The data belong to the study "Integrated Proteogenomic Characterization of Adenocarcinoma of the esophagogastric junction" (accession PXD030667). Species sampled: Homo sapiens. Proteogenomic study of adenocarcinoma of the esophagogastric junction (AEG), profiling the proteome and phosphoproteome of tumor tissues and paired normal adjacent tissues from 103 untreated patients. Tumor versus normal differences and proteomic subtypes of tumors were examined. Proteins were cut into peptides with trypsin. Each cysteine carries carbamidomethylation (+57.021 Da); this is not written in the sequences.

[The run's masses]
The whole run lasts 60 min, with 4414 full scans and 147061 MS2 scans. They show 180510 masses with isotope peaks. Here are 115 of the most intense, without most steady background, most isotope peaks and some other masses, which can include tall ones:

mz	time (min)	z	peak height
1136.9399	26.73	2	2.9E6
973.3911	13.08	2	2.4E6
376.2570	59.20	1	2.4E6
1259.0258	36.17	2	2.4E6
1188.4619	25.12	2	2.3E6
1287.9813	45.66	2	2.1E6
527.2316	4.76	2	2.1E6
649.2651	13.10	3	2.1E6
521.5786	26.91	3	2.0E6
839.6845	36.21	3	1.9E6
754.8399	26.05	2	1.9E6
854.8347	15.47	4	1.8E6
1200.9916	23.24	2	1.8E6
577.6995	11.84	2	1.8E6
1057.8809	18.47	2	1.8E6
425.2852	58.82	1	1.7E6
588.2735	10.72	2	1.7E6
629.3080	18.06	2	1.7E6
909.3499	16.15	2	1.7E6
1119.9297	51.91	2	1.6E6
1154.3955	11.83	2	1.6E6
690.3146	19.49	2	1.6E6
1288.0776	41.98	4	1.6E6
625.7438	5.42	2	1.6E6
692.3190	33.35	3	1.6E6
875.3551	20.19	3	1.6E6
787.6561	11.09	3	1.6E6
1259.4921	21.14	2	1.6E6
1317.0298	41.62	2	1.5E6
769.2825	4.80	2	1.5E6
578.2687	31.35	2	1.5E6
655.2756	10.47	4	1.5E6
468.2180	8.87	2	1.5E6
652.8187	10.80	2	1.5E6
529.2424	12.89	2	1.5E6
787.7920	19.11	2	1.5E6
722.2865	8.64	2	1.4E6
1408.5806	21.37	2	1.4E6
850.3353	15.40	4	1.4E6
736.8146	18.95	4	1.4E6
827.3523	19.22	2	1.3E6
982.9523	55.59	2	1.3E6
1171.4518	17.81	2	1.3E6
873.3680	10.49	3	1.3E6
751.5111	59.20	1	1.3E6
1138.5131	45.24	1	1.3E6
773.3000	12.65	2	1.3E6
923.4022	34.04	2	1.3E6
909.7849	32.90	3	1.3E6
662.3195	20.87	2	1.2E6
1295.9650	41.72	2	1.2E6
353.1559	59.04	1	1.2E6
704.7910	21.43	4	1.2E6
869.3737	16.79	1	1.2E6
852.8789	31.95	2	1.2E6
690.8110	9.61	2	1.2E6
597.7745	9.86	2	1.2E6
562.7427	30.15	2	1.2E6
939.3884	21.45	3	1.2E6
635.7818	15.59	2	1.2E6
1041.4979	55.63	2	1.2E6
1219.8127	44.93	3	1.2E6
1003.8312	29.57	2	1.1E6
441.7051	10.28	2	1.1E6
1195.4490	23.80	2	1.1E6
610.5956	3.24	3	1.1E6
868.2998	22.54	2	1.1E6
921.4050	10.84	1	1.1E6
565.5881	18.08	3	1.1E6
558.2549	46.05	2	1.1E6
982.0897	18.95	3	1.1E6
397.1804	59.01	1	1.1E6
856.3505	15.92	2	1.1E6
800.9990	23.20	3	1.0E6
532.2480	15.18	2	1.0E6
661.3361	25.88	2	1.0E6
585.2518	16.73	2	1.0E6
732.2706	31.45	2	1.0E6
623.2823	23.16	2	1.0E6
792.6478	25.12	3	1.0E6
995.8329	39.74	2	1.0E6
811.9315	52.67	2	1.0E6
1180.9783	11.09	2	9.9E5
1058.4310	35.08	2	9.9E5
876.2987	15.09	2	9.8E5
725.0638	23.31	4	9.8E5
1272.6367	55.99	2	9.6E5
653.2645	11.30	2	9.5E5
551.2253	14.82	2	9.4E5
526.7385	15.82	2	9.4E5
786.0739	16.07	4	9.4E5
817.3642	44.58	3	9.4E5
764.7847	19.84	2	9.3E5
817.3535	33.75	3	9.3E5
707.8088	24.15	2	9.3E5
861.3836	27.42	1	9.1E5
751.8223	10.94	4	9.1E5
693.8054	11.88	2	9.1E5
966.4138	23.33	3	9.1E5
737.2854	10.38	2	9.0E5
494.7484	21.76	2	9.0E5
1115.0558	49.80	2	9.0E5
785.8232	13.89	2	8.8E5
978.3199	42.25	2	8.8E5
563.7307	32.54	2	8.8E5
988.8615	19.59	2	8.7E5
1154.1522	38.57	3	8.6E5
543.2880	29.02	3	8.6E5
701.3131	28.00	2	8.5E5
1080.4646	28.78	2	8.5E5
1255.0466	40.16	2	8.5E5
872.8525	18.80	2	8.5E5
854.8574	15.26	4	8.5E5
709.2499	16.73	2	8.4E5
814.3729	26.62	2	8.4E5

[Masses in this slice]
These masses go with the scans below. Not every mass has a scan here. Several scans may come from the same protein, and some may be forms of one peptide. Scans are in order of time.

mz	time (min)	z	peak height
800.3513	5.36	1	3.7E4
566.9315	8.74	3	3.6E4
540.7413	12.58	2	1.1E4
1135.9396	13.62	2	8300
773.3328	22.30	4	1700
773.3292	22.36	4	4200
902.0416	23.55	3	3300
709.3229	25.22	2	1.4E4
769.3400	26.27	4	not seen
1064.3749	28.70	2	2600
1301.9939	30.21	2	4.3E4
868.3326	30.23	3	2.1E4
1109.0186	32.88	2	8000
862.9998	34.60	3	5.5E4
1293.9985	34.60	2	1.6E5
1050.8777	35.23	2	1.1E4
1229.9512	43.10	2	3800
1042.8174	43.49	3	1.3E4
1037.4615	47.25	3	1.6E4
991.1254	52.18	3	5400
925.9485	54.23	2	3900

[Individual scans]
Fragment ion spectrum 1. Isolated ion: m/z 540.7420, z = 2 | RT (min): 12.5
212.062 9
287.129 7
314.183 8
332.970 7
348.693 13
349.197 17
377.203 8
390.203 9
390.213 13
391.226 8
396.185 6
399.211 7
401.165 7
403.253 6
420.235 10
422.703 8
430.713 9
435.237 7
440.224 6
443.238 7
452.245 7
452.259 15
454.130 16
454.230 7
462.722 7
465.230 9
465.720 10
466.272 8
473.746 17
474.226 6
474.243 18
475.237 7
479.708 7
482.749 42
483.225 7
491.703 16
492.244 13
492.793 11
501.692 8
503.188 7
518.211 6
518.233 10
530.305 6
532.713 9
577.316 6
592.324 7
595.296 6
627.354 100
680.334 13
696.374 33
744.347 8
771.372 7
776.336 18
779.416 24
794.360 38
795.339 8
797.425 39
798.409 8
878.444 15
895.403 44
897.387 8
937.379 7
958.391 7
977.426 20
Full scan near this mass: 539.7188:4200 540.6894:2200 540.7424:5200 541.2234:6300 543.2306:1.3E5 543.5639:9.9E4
Peak identities: 627.354 [y5], 895.403 [y7], 797.425 [y7-H3PO4], 794.360 [y6], 696.374 [y6-H3PO4], 776.336 [y6-H2O], 454.130 [b4], 348.693 [y6-H3PO4^2], 680.334 [b7-H3PO4], 314.183 [y5^2], 399.211 [y7-H3PO4^2], 287.129 [b3], 530.305 [y4]
Leading candidate: NATS[+79.9663]PQVQR (secure)
From: Serine/threonine-protein kinase 3 (STK3, Q13188)

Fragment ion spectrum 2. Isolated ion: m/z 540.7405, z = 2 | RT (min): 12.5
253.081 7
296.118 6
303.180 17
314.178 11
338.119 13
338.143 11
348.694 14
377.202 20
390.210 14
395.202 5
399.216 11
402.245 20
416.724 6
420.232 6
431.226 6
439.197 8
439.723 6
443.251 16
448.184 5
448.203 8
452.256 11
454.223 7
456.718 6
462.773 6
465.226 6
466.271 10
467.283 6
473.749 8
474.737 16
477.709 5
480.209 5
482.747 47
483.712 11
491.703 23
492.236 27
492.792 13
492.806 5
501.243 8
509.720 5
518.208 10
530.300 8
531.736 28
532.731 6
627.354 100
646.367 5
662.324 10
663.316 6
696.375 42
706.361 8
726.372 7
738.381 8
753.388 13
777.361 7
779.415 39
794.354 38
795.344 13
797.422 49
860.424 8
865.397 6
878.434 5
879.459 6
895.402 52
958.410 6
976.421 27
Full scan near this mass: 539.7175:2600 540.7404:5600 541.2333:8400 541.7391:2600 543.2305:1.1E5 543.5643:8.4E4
The same precursor as scan 1 and at about the same time. The peaks in common include scan 1's y4, y5, y5^2, y6 and y7.
Peak identities: 627.354 [y5], 895.402 [y7], 797.422 [y7-H3PO4], 696.375 [y6-H3PO4], 794.354 [y6], 531.736 [parent-H2O^2], 402.245 [y3], 303.180 [y2], 348.694 [y6-H3PO4^2], 399.216 [y7-H3PO4^2], 314.178 [y5^2], 448.203 [y7^2], 530.300 [y4], 439.197 [y7-H2O^2]
Leading candidate: NATS[+79.9663]PQVQR (secure)
From: Serine/threonine-protein kinase 3 (STK3, Q13188)

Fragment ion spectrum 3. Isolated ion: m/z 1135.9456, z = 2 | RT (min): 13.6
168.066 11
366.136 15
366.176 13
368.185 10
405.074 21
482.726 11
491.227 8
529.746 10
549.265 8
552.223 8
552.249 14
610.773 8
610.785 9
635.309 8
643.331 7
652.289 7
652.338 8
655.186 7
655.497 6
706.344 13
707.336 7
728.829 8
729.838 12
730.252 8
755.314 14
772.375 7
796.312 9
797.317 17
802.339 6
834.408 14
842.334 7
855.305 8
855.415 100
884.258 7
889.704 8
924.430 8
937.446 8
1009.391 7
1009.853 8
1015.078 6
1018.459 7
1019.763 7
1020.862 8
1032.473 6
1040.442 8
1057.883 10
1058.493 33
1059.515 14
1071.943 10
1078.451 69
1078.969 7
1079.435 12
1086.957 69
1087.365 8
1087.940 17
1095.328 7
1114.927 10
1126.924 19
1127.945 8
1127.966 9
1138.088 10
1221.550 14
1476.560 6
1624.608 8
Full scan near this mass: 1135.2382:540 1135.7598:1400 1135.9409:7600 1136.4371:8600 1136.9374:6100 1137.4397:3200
Peak identities: 1086.957 [parent-H3PO4^2], 1126.924 [parent-H2O^2], 552.249 [b5], 834.408 [y9], 366.176 [b3], 706.344 [y8], 796.312 [b7], 635.309 [y7], 1009.391 [b10-H3PO4], 1032.473 [y11-NH3]
Leading candidate: HLDGEEDGSS[+79.9663]DQSQASGTTGGR (uncertain); alternatively HLDGEEDGS[+79.9663]SDQSQASGTTGGR (outside chance); alternatively HLDGEEDGSSDQS[+79.9663]QASGTTGGR (outside chance)
Too few site-determining ions to place the modification firmly.
From: Melanoma-associated antigen D2 (MAGED2, Q9UNF1)

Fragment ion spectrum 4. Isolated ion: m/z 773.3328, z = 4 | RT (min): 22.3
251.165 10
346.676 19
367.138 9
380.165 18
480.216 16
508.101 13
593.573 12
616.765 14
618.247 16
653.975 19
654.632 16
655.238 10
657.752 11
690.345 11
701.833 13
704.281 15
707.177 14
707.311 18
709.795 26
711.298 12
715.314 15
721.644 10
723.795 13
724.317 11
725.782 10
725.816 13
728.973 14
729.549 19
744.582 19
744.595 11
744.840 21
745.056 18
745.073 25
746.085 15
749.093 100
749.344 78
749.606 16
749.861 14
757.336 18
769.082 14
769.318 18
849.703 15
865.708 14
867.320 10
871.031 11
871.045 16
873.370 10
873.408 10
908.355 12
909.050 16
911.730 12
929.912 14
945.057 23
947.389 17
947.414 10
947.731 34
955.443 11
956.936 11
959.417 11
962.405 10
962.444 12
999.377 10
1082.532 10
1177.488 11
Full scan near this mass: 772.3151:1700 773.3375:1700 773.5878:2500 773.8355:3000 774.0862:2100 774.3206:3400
Peak identities: 709.795 [y12^2], 757.336 [parent-CH4SO^4], 480.216 [b4], 871.045 [y22^3], 909.050 [y23^3], 769.082 [parent-NH3^4], 616.765 [y10^2], 929.912 [b16^2], 728.973 [y18^3], 690.345 [b6], 962.405 [y16-H2O^2]
Leading candidate: LHDNPLTDENKEHEADTANM[+15.9949]S[+79.9663]DKELK (favoured); alternatively LHDNPLTDENKEHEADT[+79.9663]ANM[+15.9949]SDKELK (outside chance)
Too few site-determining ions to place the modification firmly.
From: N-alpha-acetyltransferase 15, NatA auxiliary subunit (NAA15, Q9BXJ9)

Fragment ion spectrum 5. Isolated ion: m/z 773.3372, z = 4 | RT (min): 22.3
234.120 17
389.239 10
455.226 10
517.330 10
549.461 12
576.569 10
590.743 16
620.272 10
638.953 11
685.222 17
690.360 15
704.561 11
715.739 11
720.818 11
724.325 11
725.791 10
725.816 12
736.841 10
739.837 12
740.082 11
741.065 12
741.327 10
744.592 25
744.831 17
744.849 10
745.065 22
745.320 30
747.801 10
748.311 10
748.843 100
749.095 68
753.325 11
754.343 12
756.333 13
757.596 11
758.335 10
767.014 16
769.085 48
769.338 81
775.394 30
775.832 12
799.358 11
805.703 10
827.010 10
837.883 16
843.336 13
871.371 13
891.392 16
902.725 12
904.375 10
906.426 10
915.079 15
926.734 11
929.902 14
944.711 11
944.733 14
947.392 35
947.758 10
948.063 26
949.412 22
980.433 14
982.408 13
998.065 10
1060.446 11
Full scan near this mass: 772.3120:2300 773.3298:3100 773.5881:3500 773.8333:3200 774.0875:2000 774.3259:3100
Peak identities: 748.843 [parent-H3PO4^4], 769.338 [parent-NH3^4 13C], 749.095 [parent-H3PO4^4 13C], 769.085 [parent-NH3^4], 947.392 [y24^3], 745.320 [y25^4 13C], 745.065 [y25^4], 690.360 [b6], 980.433 [b17^2], 929.902 [b16^2], 799.358 [y6], 1060.446 [y8], 517.330 [y4], 620.272 [b16^3], 389.239 [y3], 906.426 [b8]
Leading candidate: LHDNPLTDENKEHEADTANM[+15.9949]S[+79.9663]DKELK (probable)
From: N-alpha-acetyltransferase 15, NatA auxiliary subunit (NAA15, Q9BXJ9)

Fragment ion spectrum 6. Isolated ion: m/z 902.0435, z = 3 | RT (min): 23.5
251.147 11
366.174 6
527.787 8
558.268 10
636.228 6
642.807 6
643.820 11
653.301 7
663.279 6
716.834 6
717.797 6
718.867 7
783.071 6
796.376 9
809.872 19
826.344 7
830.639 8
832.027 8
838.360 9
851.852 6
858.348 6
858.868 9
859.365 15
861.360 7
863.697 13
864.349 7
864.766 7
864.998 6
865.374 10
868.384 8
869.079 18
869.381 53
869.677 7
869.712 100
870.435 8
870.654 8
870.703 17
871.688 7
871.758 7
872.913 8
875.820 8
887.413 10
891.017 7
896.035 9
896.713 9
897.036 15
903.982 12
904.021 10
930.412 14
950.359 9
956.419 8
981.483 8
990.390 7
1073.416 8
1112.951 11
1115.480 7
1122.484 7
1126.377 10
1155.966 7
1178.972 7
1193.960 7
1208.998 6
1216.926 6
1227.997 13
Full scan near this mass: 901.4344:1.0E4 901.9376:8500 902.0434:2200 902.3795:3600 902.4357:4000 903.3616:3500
Peak identities: 869.712 [parent-H3PO4^3 13C], 869.381 [parent-H3PO4^3], 251.147 [b2], 1112.951 [b19^2], 896.035 [parent-H2O^3], 864.349 [y22^3], 366.174 [b3]
Leading candidate: LHDNPLTDENKEHEADT[+79.9663]ANMSDK (outside chance); alternatively LHDNPLTDENKEHEADTANMS[+79.9663]DK (outside chance)
Too few site-determining ions to place the modification firmly.
From: N-alpha-acetyltransferase 15, NatA auxiliary subunit (NAA15, Q9BXJ9), if the peptide is right

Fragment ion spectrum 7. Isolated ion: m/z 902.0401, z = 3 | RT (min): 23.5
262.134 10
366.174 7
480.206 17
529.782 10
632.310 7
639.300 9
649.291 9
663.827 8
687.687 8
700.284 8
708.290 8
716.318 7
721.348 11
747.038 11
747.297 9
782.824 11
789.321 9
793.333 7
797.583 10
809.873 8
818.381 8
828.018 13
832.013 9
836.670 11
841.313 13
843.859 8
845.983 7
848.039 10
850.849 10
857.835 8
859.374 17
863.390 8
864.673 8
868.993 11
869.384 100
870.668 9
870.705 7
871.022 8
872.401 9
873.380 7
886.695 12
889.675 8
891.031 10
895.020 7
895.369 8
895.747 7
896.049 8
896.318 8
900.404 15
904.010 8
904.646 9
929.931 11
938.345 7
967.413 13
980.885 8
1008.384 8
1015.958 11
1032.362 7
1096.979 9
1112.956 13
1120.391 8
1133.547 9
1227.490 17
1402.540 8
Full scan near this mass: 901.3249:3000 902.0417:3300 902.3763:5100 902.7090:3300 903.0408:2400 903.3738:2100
Peak identities: 869.384 [parent-H3PO4^3], 1227.490 [y21^2], 1112.956 [y19^2], 929.931 [b16^2], 1015.958 [b18^2], 850.849 [y15-H3PO4^2], 872.401 [b15^2], 639.300 [b11^2], 863.390 [b15-H2O^2], 896.049 [parent-H2O^3], 1032.362 [y9], 366.174 [b3]
Leading candidate: LHDNPLTDENKEHEADTANMS[+79.9663]DK (uncertain); alternatively LHDNPLTDENKEHEADT[+79.9663]ANMSDK (uncertain)
Too few site-determining ions to place the modification firmly.
From: N-alpha-acetyltransferase 15, NatA auxiliary subunit (NAA15, Q9BXJ9)

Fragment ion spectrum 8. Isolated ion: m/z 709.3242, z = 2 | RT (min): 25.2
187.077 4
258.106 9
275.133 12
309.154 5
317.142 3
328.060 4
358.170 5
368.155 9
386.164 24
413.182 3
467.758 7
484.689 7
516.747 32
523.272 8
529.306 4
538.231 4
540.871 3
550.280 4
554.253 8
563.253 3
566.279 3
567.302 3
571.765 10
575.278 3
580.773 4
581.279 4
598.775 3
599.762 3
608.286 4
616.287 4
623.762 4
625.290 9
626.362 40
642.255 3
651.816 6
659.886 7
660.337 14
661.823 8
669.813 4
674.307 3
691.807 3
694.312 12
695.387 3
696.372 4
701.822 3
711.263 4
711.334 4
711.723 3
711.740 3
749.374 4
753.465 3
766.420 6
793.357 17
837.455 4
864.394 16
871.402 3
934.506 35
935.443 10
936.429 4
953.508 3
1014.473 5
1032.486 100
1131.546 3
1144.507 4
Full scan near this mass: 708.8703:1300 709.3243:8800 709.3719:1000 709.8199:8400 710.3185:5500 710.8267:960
Peak identities: 1032.486 [y10], 626.362 [y6], 934.506 [y10-H3PO4], 516.747 [y10^2], 386.164 [b4], 793.357 [y7], 864.394 [y8], 660.337 [parent-H3PO4^2], 694.312 [b8-H3PO4], 571.765 [y11-H2O^2], 625.290 [b7], 258.106 [b3], 368.155 [b4-H2O], 554.253 [b6], 467.758 [y10-H3PO4^2], 766.420 [y8-H3PO4], 358.170 [a4], 1014.473 [y10-H2O], 581.279 [y11^2 13C], 837.455 [y9-H3PO4], 616.287 [y12^2], 529.306 [y5], 580.773 [y11^2], 567.302 [y12-H3PO4^2], 695.387 [y7-H3PO4]
Leading candidate: GEAQPAAS[+79.9663]PGPSLR (secure)
From: SH3 and multiple ankyrin repeat domains protein 3 (SHANK3, Q9BYB0)

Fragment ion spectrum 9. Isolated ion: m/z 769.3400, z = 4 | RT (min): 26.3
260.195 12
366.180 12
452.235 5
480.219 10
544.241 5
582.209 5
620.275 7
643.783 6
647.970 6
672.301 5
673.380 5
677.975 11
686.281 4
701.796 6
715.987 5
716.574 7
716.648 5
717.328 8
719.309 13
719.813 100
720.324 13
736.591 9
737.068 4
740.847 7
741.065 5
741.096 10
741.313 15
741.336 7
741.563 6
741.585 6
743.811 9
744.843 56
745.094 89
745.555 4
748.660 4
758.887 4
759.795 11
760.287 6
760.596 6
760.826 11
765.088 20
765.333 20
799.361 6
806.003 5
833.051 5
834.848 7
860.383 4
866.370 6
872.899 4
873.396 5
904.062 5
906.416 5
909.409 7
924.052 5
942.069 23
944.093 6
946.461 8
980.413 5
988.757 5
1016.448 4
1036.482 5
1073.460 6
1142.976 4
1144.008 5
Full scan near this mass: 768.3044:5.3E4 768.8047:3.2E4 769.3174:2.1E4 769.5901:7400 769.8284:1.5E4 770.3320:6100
Relative to scan 5, this peptide measures about 15.99 Da lighter. The peaks in common include that scan's b8, b16^3 and y6. Shifted by that mass, divided by the ion's charge: scan 5's y24^3 to 942.069, y25^4 to 741.065.
Peak identities: 745.094 [parent-H3PO4^4 13C], 744.843 [parent-H3PO4^4], 942.069 [y24^3], 765.088 [parent-NH3^4], 765.333 [parent-NH3^4 13C], 741.313 [y25^4 13C], 260.195 [y2], 366.180 [b3], 480.219 [b4], 946.461 [y8-H3PO4], 717.328 [y13-H3PO4^2], 834.848 [y14^2], 620.275 [b16^3], 741.563 [y25^4 13C2], 701.796 [y12^2], 799.361 [y6], 1144.008 [y20-H3PO4^2], 741.065 [y25^4], 906.416 [b8]
Leading candidate: LHDNPLTDENKEHEADTANMS[+79.9663]DKELK (probable)
From: N-alpha-acetyltransferase 15, NatA auxiliary subunit (NAA15, Q9BXJ9)

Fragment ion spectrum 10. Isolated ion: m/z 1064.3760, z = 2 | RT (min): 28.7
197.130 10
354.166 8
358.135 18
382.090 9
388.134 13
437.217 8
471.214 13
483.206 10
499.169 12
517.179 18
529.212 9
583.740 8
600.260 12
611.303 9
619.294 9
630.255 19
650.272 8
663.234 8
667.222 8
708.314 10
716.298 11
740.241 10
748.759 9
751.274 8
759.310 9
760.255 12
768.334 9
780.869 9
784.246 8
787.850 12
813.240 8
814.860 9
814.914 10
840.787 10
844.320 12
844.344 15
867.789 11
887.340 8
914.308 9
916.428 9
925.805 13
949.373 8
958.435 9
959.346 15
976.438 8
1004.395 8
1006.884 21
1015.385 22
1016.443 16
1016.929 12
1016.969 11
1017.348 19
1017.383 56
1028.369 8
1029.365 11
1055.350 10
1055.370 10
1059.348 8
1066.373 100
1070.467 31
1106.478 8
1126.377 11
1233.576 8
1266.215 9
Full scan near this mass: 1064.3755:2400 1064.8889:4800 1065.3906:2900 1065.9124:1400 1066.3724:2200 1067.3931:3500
Peak identities: 1015.385 [parent-H3PO4^2], 630.255 [b5], 358.135 [y3], 959.346 [y8], 471.214 [y4], 600.260 [y5], 844.320 [y7], 1126.377 [y9], 1029.365 [y9-H3PO4 13C], 483.206 [b4-H2O], 1055.370 [parent-H2O^2], 759.310 [b6], 1028.369 [y9-H3PO4], 354.166 [b3-H2O]
Leading candidate: ELEEEEENS[+79.9663]DEDELDSH (secure)
From: Serine/threonine-protein kinase 3 (STK3, Q13188)

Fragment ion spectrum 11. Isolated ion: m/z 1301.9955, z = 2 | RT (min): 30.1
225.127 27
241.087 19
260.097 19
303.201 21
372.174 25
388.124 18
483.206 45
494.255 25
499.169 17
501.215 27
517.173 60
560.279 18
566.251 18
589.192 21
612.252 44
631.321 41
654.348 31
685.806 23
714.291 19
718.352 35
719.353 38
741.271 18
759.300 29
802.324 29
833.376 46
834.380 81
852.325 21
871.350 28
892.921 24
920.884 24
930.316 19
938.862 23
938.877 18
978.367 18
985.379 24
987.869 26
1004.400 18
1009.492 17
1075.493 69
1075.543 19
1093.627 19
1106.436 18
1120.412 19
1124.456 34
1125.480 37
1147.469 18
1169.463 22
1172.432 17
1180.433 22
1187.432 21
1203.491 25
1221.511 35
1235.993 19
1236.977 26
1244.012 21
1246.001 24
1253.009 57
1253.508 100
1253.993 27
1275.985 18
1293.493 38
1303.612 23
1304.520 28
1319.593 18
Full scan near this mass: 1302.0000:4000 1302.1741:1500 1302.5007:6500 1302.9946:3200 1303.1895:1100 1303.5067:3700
Against scan 10, this peptide measures about 475.24 Da heavier. Shared peaks include that scan's b6. Moved by the same mass: scan 10's y3 to 833.376 (y7 here), y5 to 1075.493 (y9 here).
Peak identities: 1253.508 [parent-H3PO4^2 13C], 1075.493 [y9], 517.173 [internal EEEE], 1253.009 [parent-H3PO4^2], 833.376 [y7], 483.206 [b4-H2O], 612.252 [b5-H2O], 631.321 [y5], 718.352 [y6], 654.348 [y6-CH4SO], 759.300 [b6], 501.215 [b4], 372.174 [b3], 494.255 [y4], 978.367 [y16-H2O^2]
Leading candidate: ELEEEEENS[+79.9663]DEDELDSHTM[+15.9949]VK (probable)
From: Serine/threonine-protein kinase 3 (STK3, Q13188)

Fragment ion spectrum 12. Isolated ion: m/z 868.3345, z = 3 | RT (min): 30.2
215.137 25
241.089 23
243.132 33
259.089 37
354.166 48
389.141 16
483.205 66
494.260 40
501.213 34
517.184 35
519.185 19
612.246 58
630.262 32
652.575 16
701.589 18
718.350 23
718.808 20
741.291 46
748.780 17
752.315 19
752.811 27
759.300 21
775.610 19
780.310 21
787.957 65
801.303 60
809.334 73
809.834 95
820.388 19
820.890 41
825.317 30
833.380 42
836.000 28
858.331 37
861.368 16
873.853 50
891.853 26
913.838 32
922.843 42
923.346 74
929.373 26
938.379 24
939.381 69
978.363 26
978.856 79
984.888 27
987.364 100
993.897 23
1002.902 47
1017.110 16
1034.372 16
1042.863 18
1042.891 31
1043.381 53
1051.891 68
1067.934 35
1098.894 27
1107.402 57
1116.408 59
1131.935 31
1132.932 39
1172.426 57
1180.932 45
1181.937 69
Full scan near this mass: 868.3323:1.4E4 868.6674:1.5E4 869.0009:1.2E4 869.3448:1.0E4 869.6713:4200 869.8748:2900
Same neutral mass as scan 11, in a different charge state and at about the same time. Shared peaks include that scan's b4, b6, y4, y6 and y7.
Peak identities: 987.364 [y16^2], 809.834 [y14-H3PO4^2 13C], 978.856 [y16-NH3^2], 923.346 [y15^2 13C], 809.334 [y14-H3PO4^2], 1051.891 [y17^2], 483.205 [b4-H2O], 801.303 [y13^2], 1116.408 [y18^2], 612.246 [b5-H2O], 1172.426 [y19-NH3^2], 1107.402 [y18-H2O^2], 1043.381 [y17-NH3^2], 873.853 [y15-H3PO4^2], 354.166 [b3-H2O], 1002.902 [y17-H3PO4^2], 741.291 [b6-H2O], 1180.932 [y19^2], 922.843 [y15^2], 833.380 [y7], 494.260 [y4], 858.331 [y14^2], 501.213 [b4], 243.132 [b2], 913.838 [y15-H2O^2], 630.262 [b5], 1042.891 [y17-H2O^2], 1131.935 [y19-H3PO4^2], 825.317 [y20^3], 752.811 [y13-H3PO4^2 13C], 978.363 [y16-H2O^2], 215.137 [a2], 938.379 [y16-H3PO4^2], 718.350 [y6], 759.300 [b6], 752.315 [y13-H3PO4^2]
Leading candidate: ELEEEEENS[+79.9663]DEDELDSHTM[+15.9949]VK (secure)
From: Serine/threonine-protein kinase 3 (STK3, Q13188)

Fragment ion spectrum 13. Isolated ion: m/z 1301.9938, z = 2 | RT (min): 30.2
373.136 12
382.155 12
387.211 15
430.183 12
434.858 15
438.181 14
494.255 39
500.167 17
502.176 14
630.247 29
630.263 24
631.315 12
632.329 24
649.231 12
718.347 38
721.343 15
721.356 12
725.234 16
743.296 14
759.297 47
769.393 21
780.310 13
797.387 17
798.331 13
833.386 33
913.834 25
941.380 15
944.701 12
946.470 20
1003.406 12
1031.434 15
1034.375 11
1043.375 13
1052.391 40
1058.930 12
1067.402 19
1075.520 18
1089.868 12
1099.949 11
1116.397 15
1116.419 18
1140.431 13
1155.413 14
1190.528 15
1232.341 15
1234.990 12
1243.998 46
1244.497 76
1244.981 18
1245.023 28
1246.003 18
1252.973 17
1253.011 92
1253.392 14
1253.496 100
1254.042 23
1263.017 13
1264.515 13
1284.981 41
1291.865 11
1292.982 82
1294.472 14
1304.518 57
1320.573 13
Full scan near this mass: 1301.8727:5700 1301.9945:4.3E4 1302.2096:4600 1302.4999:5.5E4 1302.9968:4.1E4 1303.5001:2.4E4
Same precursor as scan 11 and at about the same time. Recurring here: scan 11's b6, y4, y5, y6 and y7.
Peak identities: 1253.011 [parent-H3PO4^2], 1292.982 [parent-H2O^2], 759.297 [b6], 494.255 [y4], 718.347 [y6], 833.386 [y7], 913.834 [y15-H2O^2], 630.263 [b5], 946.470 [y8], 1075.520 [y9], 1116.419 [y18^2], 1190.528 [y10], 502.176 [internal EEEN], 1043.375 [y17-NH3^2], 373.136 [internal EEN], 631.315 [y5]
Leading candidate: ELEEEEENS[+79.9663]DEDELDSHTM[+15.9949]VK (secure)
From: Serine/threonine-protein kinase 3 (STK3, Q13188)

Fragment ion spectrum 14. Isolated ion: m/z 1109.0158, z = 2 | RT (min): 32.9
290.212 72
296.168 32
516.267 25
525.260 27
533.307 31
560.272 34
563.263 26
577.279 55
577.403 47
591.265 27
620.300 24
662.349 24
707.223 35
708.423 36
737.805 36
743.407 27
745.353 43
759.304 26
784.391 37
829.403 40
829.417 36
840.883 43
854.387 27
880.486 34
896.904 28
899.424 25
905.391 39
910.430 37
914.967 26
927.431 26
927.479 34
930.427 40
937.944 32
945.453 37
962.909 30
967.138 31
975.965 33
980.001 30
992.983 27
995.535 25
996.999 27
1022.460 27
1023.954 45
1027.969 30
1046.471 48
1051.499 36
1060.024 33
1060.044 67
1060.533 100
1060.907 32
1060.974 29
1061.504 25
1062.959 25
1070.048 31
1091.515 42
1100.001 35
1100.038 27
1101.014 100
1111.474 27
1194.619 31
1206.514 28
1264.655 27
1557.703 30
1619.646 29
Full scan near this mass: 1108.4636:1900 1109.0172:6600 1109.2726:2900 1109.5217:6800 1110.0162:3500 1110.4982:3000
Peak identities: 577.279 [b5], 945.453 [b9], 1100.001 [parent-H2O^2], 1060.024 [parent-H3PO4^2], 975.965 [y18^2], 927.431 [y17^2]
Leading candidate: EHPGRPPSSPTDATIGQY[+79.9663]VK (outside chance); alternatively EHPGRPPSSPT[+79.9663]DATIGQYVK (outside chance); alternatively EHPGRPPSSPTDAT[+79.9663]IGQYVK (outside chance)
Too few site-determining ions to place the modification firmly.
From: KN motif and ankyrin repeat domain-containing protein 4 (KANK4, Q5T7N3), if the peptide is right

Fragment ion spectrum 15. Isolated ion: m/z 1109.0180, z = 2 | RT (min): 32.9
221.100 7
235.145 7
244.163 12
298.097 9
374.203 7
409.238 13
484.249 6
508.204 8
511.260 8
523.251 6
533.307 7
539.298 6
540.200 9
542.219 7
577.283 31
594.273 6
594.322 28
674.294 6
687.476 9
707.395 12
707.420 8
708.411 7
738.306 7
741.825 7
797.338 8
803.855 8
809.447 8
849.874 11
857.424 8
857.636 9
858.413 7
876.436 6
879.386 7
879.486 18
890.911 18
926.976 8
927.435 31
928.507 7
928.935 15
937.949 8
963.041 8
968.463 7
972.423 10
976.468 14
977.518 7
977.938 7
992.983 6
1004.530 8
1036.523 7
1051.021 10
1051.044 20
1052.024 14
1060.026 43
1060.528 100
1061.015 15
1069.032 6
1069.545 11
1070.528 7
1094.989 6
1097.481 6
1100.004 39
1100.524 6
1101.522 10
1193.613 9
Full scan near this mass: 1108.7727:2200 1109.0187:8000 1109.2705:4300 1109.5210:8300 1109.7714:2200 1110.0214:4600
Peak identities: 1060.528 [parent-H3PO4^2 13C], 1060.026 [parent-H3PO4^2], 1100.004 [parent-H2O^2], 927.435 [y17^2], 577.283 [b5], 594.322 [y5], 879.486 [y8], 409.238 [y3], 707.420 [y6], 926.976 [y18-H3PO4^2], 803.855 [b15-NH3^2], 977.938 [b18-NH3^2], 858.413 [b8], 1100.524 [parent-NH3^2]
Leading candidate: EHPGRPPSS[+79.9663]PTDATIGQYVK (favoured); alternatively EHPGRPPSSPT[+79.9663]DATIGQYVK (outside chance); alternatively EHPGRPPS[+79.9663]SPTDATIGQYVK (outside chance)
Too few site-determining ions to place the modification firmly.
From: KN motif and ankyrin repeat domain-containing protein 4 (KANK4, Q5T7N3)

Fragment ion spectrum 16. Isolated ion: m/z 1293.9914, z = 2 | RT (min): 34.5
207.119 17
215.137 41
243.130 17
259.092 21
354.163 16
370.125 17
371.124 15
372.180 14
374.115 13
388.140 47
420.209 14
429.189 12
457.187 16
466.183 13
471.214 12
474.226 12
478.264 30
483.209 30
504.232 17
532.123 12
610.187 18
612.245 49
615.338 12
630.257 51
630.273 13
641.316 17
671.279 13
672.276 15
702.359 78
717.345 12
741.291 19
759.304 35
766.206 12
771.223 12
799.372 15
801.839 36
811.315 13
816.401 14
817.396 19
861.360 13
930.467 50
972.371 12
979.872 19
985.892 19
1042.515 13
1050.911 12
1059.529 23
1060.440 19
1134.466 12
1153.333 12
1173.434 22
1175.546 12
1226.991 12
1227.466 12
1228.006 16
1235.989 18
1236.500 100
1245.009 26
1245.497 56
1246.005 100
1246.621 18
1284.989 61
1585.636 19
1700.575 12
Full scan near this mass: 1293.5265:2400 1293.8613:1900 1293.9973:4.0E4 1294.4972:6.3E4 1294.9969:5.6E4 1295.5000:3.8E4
Against scan 13, this peptide measures about 16.00 Da lighter. Shared peaks include scan 13's b5 and b6. Moved by the same mass: scan 13's y6 to 702.359, y7 to 817.396, y8 to 930.467, y9 to 1059.529.
Peak identities: 702.359 [y6], 1284.989 [parent-H2O^2], 630.257 [b5], 930.467 [y8], 612.245 [b5-H2O], 215.137 [a2], 759.304 [b6], 483.209 [b4-H2O], 478.264 [y4], 1245.009 [parent-H3PO4^2], 1059.529 [y9], 741.291 [b6-H2O], 817.396 [y7], 1585.636 [y13], 243.130 [b2], 457.187 [internal SHTM], 354.163 [b3-H2O], 799.372 [y7-H2O], 372.180 [b3], 615.338 [y5]
Leading candidate: ELEEEEENS[+79.9663]DEDELDSHTMVK (secure)
From: Serine/threonine-protein kinase 3 (STK3, Q13188)

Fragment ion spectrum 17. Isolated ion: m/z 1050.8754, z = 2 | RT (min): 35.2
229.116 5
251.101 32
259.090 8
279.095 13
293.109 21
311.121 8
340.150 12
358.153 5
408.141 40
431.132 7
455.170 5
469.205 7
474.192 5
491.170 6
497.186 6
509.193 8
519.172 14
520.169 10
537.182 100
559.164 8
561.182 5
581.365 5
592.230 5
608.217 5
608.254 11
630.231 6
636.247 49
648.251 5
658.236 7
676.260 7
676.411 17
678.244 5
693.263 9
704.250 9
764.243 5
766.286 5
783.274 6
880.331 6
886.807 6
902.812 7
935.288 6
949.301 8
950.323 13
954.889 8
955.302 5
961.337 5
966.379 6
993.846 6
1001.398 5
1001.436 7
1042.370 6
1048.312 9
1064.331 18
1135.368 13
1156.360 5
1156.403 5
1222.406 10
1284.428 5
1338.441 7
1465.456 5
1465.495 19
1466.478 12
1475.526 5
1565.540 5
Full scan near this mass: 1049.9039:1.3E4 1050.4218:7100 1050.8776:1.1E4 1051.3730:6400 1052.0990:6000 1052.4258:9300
Peak identities: 537.182 [b4], 636.247 [b5], 408.141 [b3], 251.101 [a2], 293.109 [y2-H2O], 1465.495 [y14], 1064.331 [y9], 519.172 [b4-H2O], 1135.368 [y10], 279.095 [b2], 608.254 [a5], 1222.406 [y11], 693.263 [b6], 949.301 [y8], 259.090 [internal EE], 311.121 [y2], 1042.370 [parent-NH3^2], 966.379 [b9], 497.186 [y4], 229.116 [internal EV], 1475.526 [b14], 608.217 [y5-H2O]
Leading candidate: DYEEVGADSADGEDEGEEY + a sodium ion in place of a proton (+21.982 Da) (site open) (probable)
From: Tubulin alpha-1C chain (TUBA1C, Q9BQE3)

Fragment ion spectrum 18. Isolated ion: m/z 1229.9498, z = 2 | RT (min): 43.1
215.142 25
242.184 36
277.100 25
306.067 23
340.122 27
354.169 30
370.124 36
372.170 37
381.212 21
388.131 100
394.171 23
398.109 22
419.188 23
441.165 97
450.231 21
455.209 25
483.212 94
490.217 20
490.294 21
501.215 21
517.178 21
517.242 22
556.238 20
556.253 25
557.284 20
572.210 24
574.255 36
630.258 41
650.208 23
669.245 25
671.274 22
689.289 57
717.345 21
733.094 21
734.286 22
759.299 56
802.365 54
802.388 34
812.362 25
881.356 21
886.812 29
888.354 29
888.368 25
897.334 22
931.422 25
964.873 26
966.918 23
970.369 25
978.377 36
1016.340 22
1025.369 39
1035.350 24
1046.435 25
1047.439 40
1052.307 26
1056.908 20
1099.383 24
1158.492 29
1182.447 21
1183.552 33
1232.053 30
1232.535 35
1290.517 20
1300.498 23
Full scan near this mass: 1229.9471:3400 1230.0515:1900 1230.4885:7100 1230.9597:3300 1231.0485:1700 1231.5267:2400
Against scan 16, this peptide measures about 128.08 Da lighter. The peaks in common include that scan's b3, b5 and b6. Moved by the same mass: scan 16's y8 to 802.365 (y7 here).
Peak identities: 388.131 [internal EEE], 483.212 [b4-H2O], 689.289 [y6], 759.299 [b6], 802.365 [y7], 630.258 [b5], 372.170 [b3], 370.124 [internal EEE-H2O], 574.255 [y5], 354.169 [b3-H2O], 888.354 [b7], 340.122 [internal DSH], 556.253 [y5-H2O], 931.422 [y8], 1046.435 [y9], 215.142 [a2], 1035.350 [y17-H2O^2], 671.274 [y6-H2O], 517.178 [internal EEEE], 501.215 [b4], 1056.908 [b18-H3PO4^2], 1290.517 [y11]
Leading candidate: ELEEEEENS[+79.9663]DEDELDSHTMV (secure)
From: Serine/threonine-protein kinase 3 (STK3, Q13188)

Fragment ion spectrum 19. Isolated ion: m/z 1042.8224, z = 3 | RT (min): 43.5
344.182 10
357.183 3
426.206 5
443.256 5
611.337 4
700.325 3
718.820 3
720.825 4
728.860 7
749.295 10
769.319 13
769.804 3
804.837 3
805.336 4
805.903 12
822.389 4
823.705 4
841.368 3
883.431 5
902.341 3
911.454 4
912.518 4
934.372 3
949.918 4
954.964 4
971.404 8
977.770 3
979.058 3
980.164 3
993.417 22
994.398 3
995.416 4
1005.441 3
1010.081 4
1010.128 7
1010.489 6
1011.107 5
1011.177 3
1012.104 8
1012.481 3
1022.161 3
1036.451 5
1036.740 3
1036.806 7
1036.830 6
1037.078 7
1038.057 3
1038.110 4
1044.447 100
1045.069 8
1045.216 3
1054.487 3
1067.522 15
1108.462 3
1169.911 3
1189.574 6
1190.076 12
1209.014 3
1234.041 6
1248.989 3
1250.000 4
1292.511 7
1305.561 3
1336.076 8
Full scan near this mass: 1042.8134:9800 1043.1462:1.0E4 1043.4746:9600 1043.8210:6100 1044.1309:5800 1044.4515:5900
Peak identities: 993.417 [b9], 1067.522 [y25^2], 805.903 [y18^2], 1190.076 [y27^2 13C], 749.295 [b7], 728.860 [y16^2], 1036.806 [parent-H2O^3], 1189.574 [y27^2], 1010.489 [y24-NH3^2], 426.206 [b4-H3PO4], 911.454 [y21^2], 954.964 [y22^2], 912.518 [y10], 357.183 [b3], 1305.561 [b13]
Leading candidate: RAES[+79.9663]PGAPFPGASGPGPGPGAGM[+15.9949]DGPGASAVVVR (probable)
From: SH3 and multiple ankyrin repeat domains protein 3 (SHANK3, Q9BYB0)

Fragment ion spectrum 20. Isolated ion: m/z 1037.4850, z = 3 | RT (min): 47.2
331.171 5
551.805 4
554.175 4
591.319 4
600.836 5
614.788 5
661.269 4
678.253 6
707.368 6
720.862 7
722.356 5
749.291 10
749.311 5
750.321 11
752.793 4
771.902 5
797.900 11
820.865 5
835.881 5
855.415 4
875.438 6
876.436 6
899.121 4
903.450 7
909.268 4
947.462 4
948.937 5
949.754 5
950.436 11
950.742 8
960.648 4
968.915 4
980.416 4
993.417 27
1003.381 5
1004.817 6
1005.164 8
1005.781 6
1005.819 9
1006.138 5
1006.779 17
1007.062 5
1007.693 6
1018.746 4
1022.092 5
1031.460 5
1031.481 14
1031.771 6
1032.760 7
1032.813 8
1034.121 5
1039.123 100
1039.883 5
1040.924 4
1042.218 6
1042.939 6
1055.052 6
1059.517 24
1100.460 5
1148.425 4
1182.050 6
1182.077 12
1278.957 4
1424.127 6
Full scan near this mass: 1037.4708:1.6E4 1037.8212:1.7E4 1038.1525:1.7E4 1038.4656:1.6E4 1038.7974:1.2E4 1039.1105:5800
Relative to scan 19, the neutral mass is about 16.01 Da lighter. Recurring here: that scan's b7 and b9. Moved by the same mass, divided by the ion's charge: that scan's y16^2 to 720.862, y18^2 to 797.900, y21^2 to 903.450, y25^2 to 1059.517.
Peak identities: 993.417 [b9], 1059.517 [y25^2], 1031.481 [parent-H2O^3], 797.900 [y18^2], 750.321 [b16-NH3^2], 749.291 [b7], 720.862 [y16^2], 903.450 [y21^2], 1004.817 [parent-H3PO4^3], 678.253 [b6], 835.881 [b18^2]
Leading candidate: RAES[+79.9663]PGAPFPGASGPGPGPGAGMDGPGASAVVVR (uncertain)
From: SH3 and multiple ankyrin repeat domains protein 3 (SHANK3, Q9BYB0), if the peptide is right

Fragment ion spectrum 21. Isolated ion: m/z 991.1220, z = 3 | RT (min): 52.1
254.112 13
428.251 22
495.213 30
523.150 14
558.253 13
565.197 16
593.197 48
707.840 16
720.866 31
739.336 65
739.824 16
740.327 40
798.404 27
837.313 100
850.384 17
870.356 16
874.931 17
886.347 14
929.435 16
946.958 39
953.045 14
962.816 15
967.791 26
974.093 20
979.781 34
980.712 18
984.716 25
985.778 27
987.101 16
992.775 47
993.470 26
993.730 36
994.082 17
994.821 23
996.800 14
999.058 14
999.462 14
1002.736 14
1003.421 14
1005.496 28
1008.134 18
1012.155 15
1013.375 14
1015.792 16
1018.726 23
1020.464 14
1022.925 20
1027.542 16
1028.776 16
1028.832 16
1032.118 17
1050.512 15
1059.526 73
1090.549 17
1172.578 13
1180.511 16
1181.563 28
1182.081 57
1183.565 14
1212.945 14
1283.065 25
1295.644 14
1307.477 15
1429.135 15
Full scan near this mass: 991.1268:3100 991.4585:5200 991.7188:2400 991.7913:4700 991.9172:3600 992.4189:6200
Peak identities: nothing assigned
Leading candidate: no reliable match

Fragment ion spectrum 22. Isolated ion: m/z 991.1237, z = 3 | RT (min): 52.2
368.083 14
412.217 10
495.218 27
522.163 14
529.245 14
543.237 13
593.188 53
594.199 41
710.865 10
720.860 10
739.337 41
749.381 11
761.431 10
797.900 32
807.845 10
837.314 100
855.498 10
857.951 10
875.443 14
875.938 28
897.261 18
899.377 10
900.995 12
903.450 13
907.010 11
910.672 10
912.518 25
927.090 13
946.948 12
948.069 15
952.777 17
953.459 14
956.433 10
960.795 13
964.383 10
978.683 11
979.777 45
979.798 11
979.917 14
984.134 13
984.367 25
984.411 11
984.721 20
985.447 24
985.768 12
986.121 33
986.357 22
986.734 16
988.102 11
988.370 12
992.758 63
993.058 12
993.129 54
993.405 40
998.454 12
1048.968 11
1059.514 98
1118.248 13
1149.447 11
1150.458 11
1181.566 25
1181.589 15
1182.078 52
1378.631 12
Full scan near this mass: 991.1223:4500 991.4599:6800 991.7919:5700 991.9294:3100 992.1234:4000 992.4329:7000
Peak identities: 837.314 [b8], 593.188 [b6], 739.337 [b8-H3PO4], 797.900 [y18^2], 495.218 [b6-H3PO4], 912.518 [y10], 522.163 [b5], 368.083 [b3], 903.450 [y21^2], 946.948 [y22^2], 749.381 [y17^2], 720.860 [y16^2], 855.498 [y9]
Leading candidate: AES[+79.9663]PGAPFP[+15.9949]GASGPGPGPGAGMDGPGASAVVVR with an M+1 precursor (uncertain); alternatively AES[+79.9663]PGAPFPGASGP[+15.9949]GPGPGAGMDGPGASAVVVR with an M+1 precursor (outside chance)
Too few site-determining ions to place the modification firmly.
From: SH3 and multiple ankyrin repeat domains protein 3 (SHANK3, Q9BYB0), if the peptide is right

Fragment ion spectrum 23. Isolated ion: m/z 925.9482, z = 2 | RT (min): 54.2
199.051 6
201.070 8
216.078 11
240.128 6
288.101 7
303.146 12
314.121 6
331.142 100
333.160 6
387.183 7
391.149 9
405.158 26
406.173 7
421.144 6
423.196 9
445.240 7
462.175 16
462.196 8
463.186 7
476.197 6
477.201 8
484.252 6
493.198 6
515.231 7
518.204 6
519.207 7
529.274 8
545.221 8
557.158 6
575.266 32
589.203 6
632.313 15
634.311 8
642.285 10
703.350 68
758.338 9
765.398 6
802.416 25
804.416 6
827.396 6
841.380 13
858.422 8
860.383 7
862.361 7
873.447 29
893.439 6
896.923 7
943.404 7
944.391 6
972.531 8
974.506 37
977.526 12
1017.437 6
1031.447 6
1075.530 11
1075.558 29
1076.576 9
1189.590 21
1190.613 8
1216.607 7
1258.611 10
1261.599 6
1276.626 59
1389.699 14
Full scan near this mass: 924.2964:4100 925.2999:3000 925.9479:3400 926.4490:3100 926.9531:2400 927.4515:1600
Peak identities: 331.142 [b3], 703.350 [y6], 1276.626 [y12], 974.506 [y9], 575.266 [b5], 873.447 [y8], 1075.558 [y10], 802.416 [y7], 1189.590 [y11], 632.313 [y5], 1389.699 [y13], 303.146 [a3], 1258.611 [y12-H2O], 758.338 [b7-H2O], 391.149 [internal VCM], 529.274 [y10-H2O^2]
Leading candidate: AVCMLSNTTAVAEAWAR (secure)
From: Tubulin alpha-1C chain (TUBA1C, Q9BQE3)

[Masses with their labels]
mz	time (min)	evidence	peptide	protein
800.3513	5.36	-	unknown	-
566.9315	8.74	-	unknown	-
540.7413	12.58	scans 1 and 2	NATS[+79.9663]PQVQR	STK3
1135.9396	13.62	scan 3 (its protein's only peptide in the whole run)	HLDGEEDGSS[+79.9663]DQSQASGTTGGR (site uncertain)	MAGED2 (rests on one peptide)
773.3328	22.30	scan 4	LHDNPLTDENKEHEADTANM[+15.9949]S[+79.9663]DKELK (site uncertain)	NAA15
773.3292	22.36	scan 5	LHDNPLTDENKEHEADTANM[+15.9949]S[+79.9663]DKELK	NAA15
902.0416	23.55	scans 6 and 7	LHDNPLTDENKEHEADTANMS[+79.9663]DK (site uncertain)	NAA15
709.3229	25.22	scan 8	GEAQPAAS[+79.9663]PGPSLR	SHANK3
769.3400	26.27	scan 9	LHDNPLTDENKEHEADTANMS[+79.9663]DKELK	NAA15
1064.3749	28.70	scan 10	ELEEEEENS[+79.9663]DEDELDSH	STK3
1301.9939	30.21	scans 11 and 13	ELEEEEENS[+79.9663]DEDELDSHTM[+15.9949]VK	STK3
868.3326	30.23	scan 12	ELEEEEENS[+79.9663]DEDELDSHTM[+15.9949]VK	STK3
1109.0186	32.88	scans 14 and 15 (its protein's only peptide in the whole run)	EHPGRPPSS[+79.9663]PTDATIGQYVK (site uncertain)	KANK4 (rests on one peptide)
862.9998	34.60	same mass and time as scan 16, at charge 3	ELEEEEENS[+79.9663]DEDELDSHTMVK	STK3
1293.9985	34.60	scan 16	ELEEEEENS[+79.9663]DEDELDSHTMVK	STK3
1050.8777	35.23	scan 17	DYEEVGADSADGEDEGEEY + a sodium ion in place of a proton (+21.982 Da) (site open)	TUBA1C
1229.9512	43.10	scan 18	ELEEEEENS[+79.9663]DEDELDSHTMV	STK3
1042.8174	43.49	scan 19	RAES[+79.9663]PGAPFPGASGPGPGPGAGM[+15.9949]DGPGASAVVVR	SHANK3
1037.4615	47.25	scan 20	RAES[+79.9663]PGAPFPGASGPGPGPGAGMDGPGASAVVVR (uncertain)	SHANK3, if the peptide is right
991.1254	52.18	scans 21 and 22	AES[+79.9663]PGAPFP[+15.9949]GASGPGPGPGAGMDGPGASAVVVR with an M+1 precursor (only a guess)	SHANK3, if the peptide is right
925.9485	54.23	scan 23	AVCMLSNTTAVAEAWAR	TUBA1C

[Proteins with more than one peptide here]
- Scans 1, 2, 10, 11, 12, 13, 16 and 18: 4 peptides of Serine/threonine-protein kinase 3 (STK3, Q13188). These scans cover residues 308-328 and 382-390 of its 491 residues.
- Scans 4, 5, 7 and 9: 2 peptides of N-alpha-acetyltransferase 15, NatA auxiliary subunit (NAA15, Q9BXJ9). These scans cover residues 568-593 of its 866 residues. Scan 6 may belong here too.
- Scans 8 and 19: 2 peptides of SH3 and multiple ankyrin repeat domains protein 3 (SHANK3, Q9BYB0). These scans cover residues 54-87 and 456-469 of its 1806 residues. Scans 20 and 22 may belong here too.
- Scans 17 and 23: 2 peptides of Tubulin alpha-1C chain (TUBA1C, Q9BQE3). These scans cover residues 374-390 and 431-449 of its 449 residues.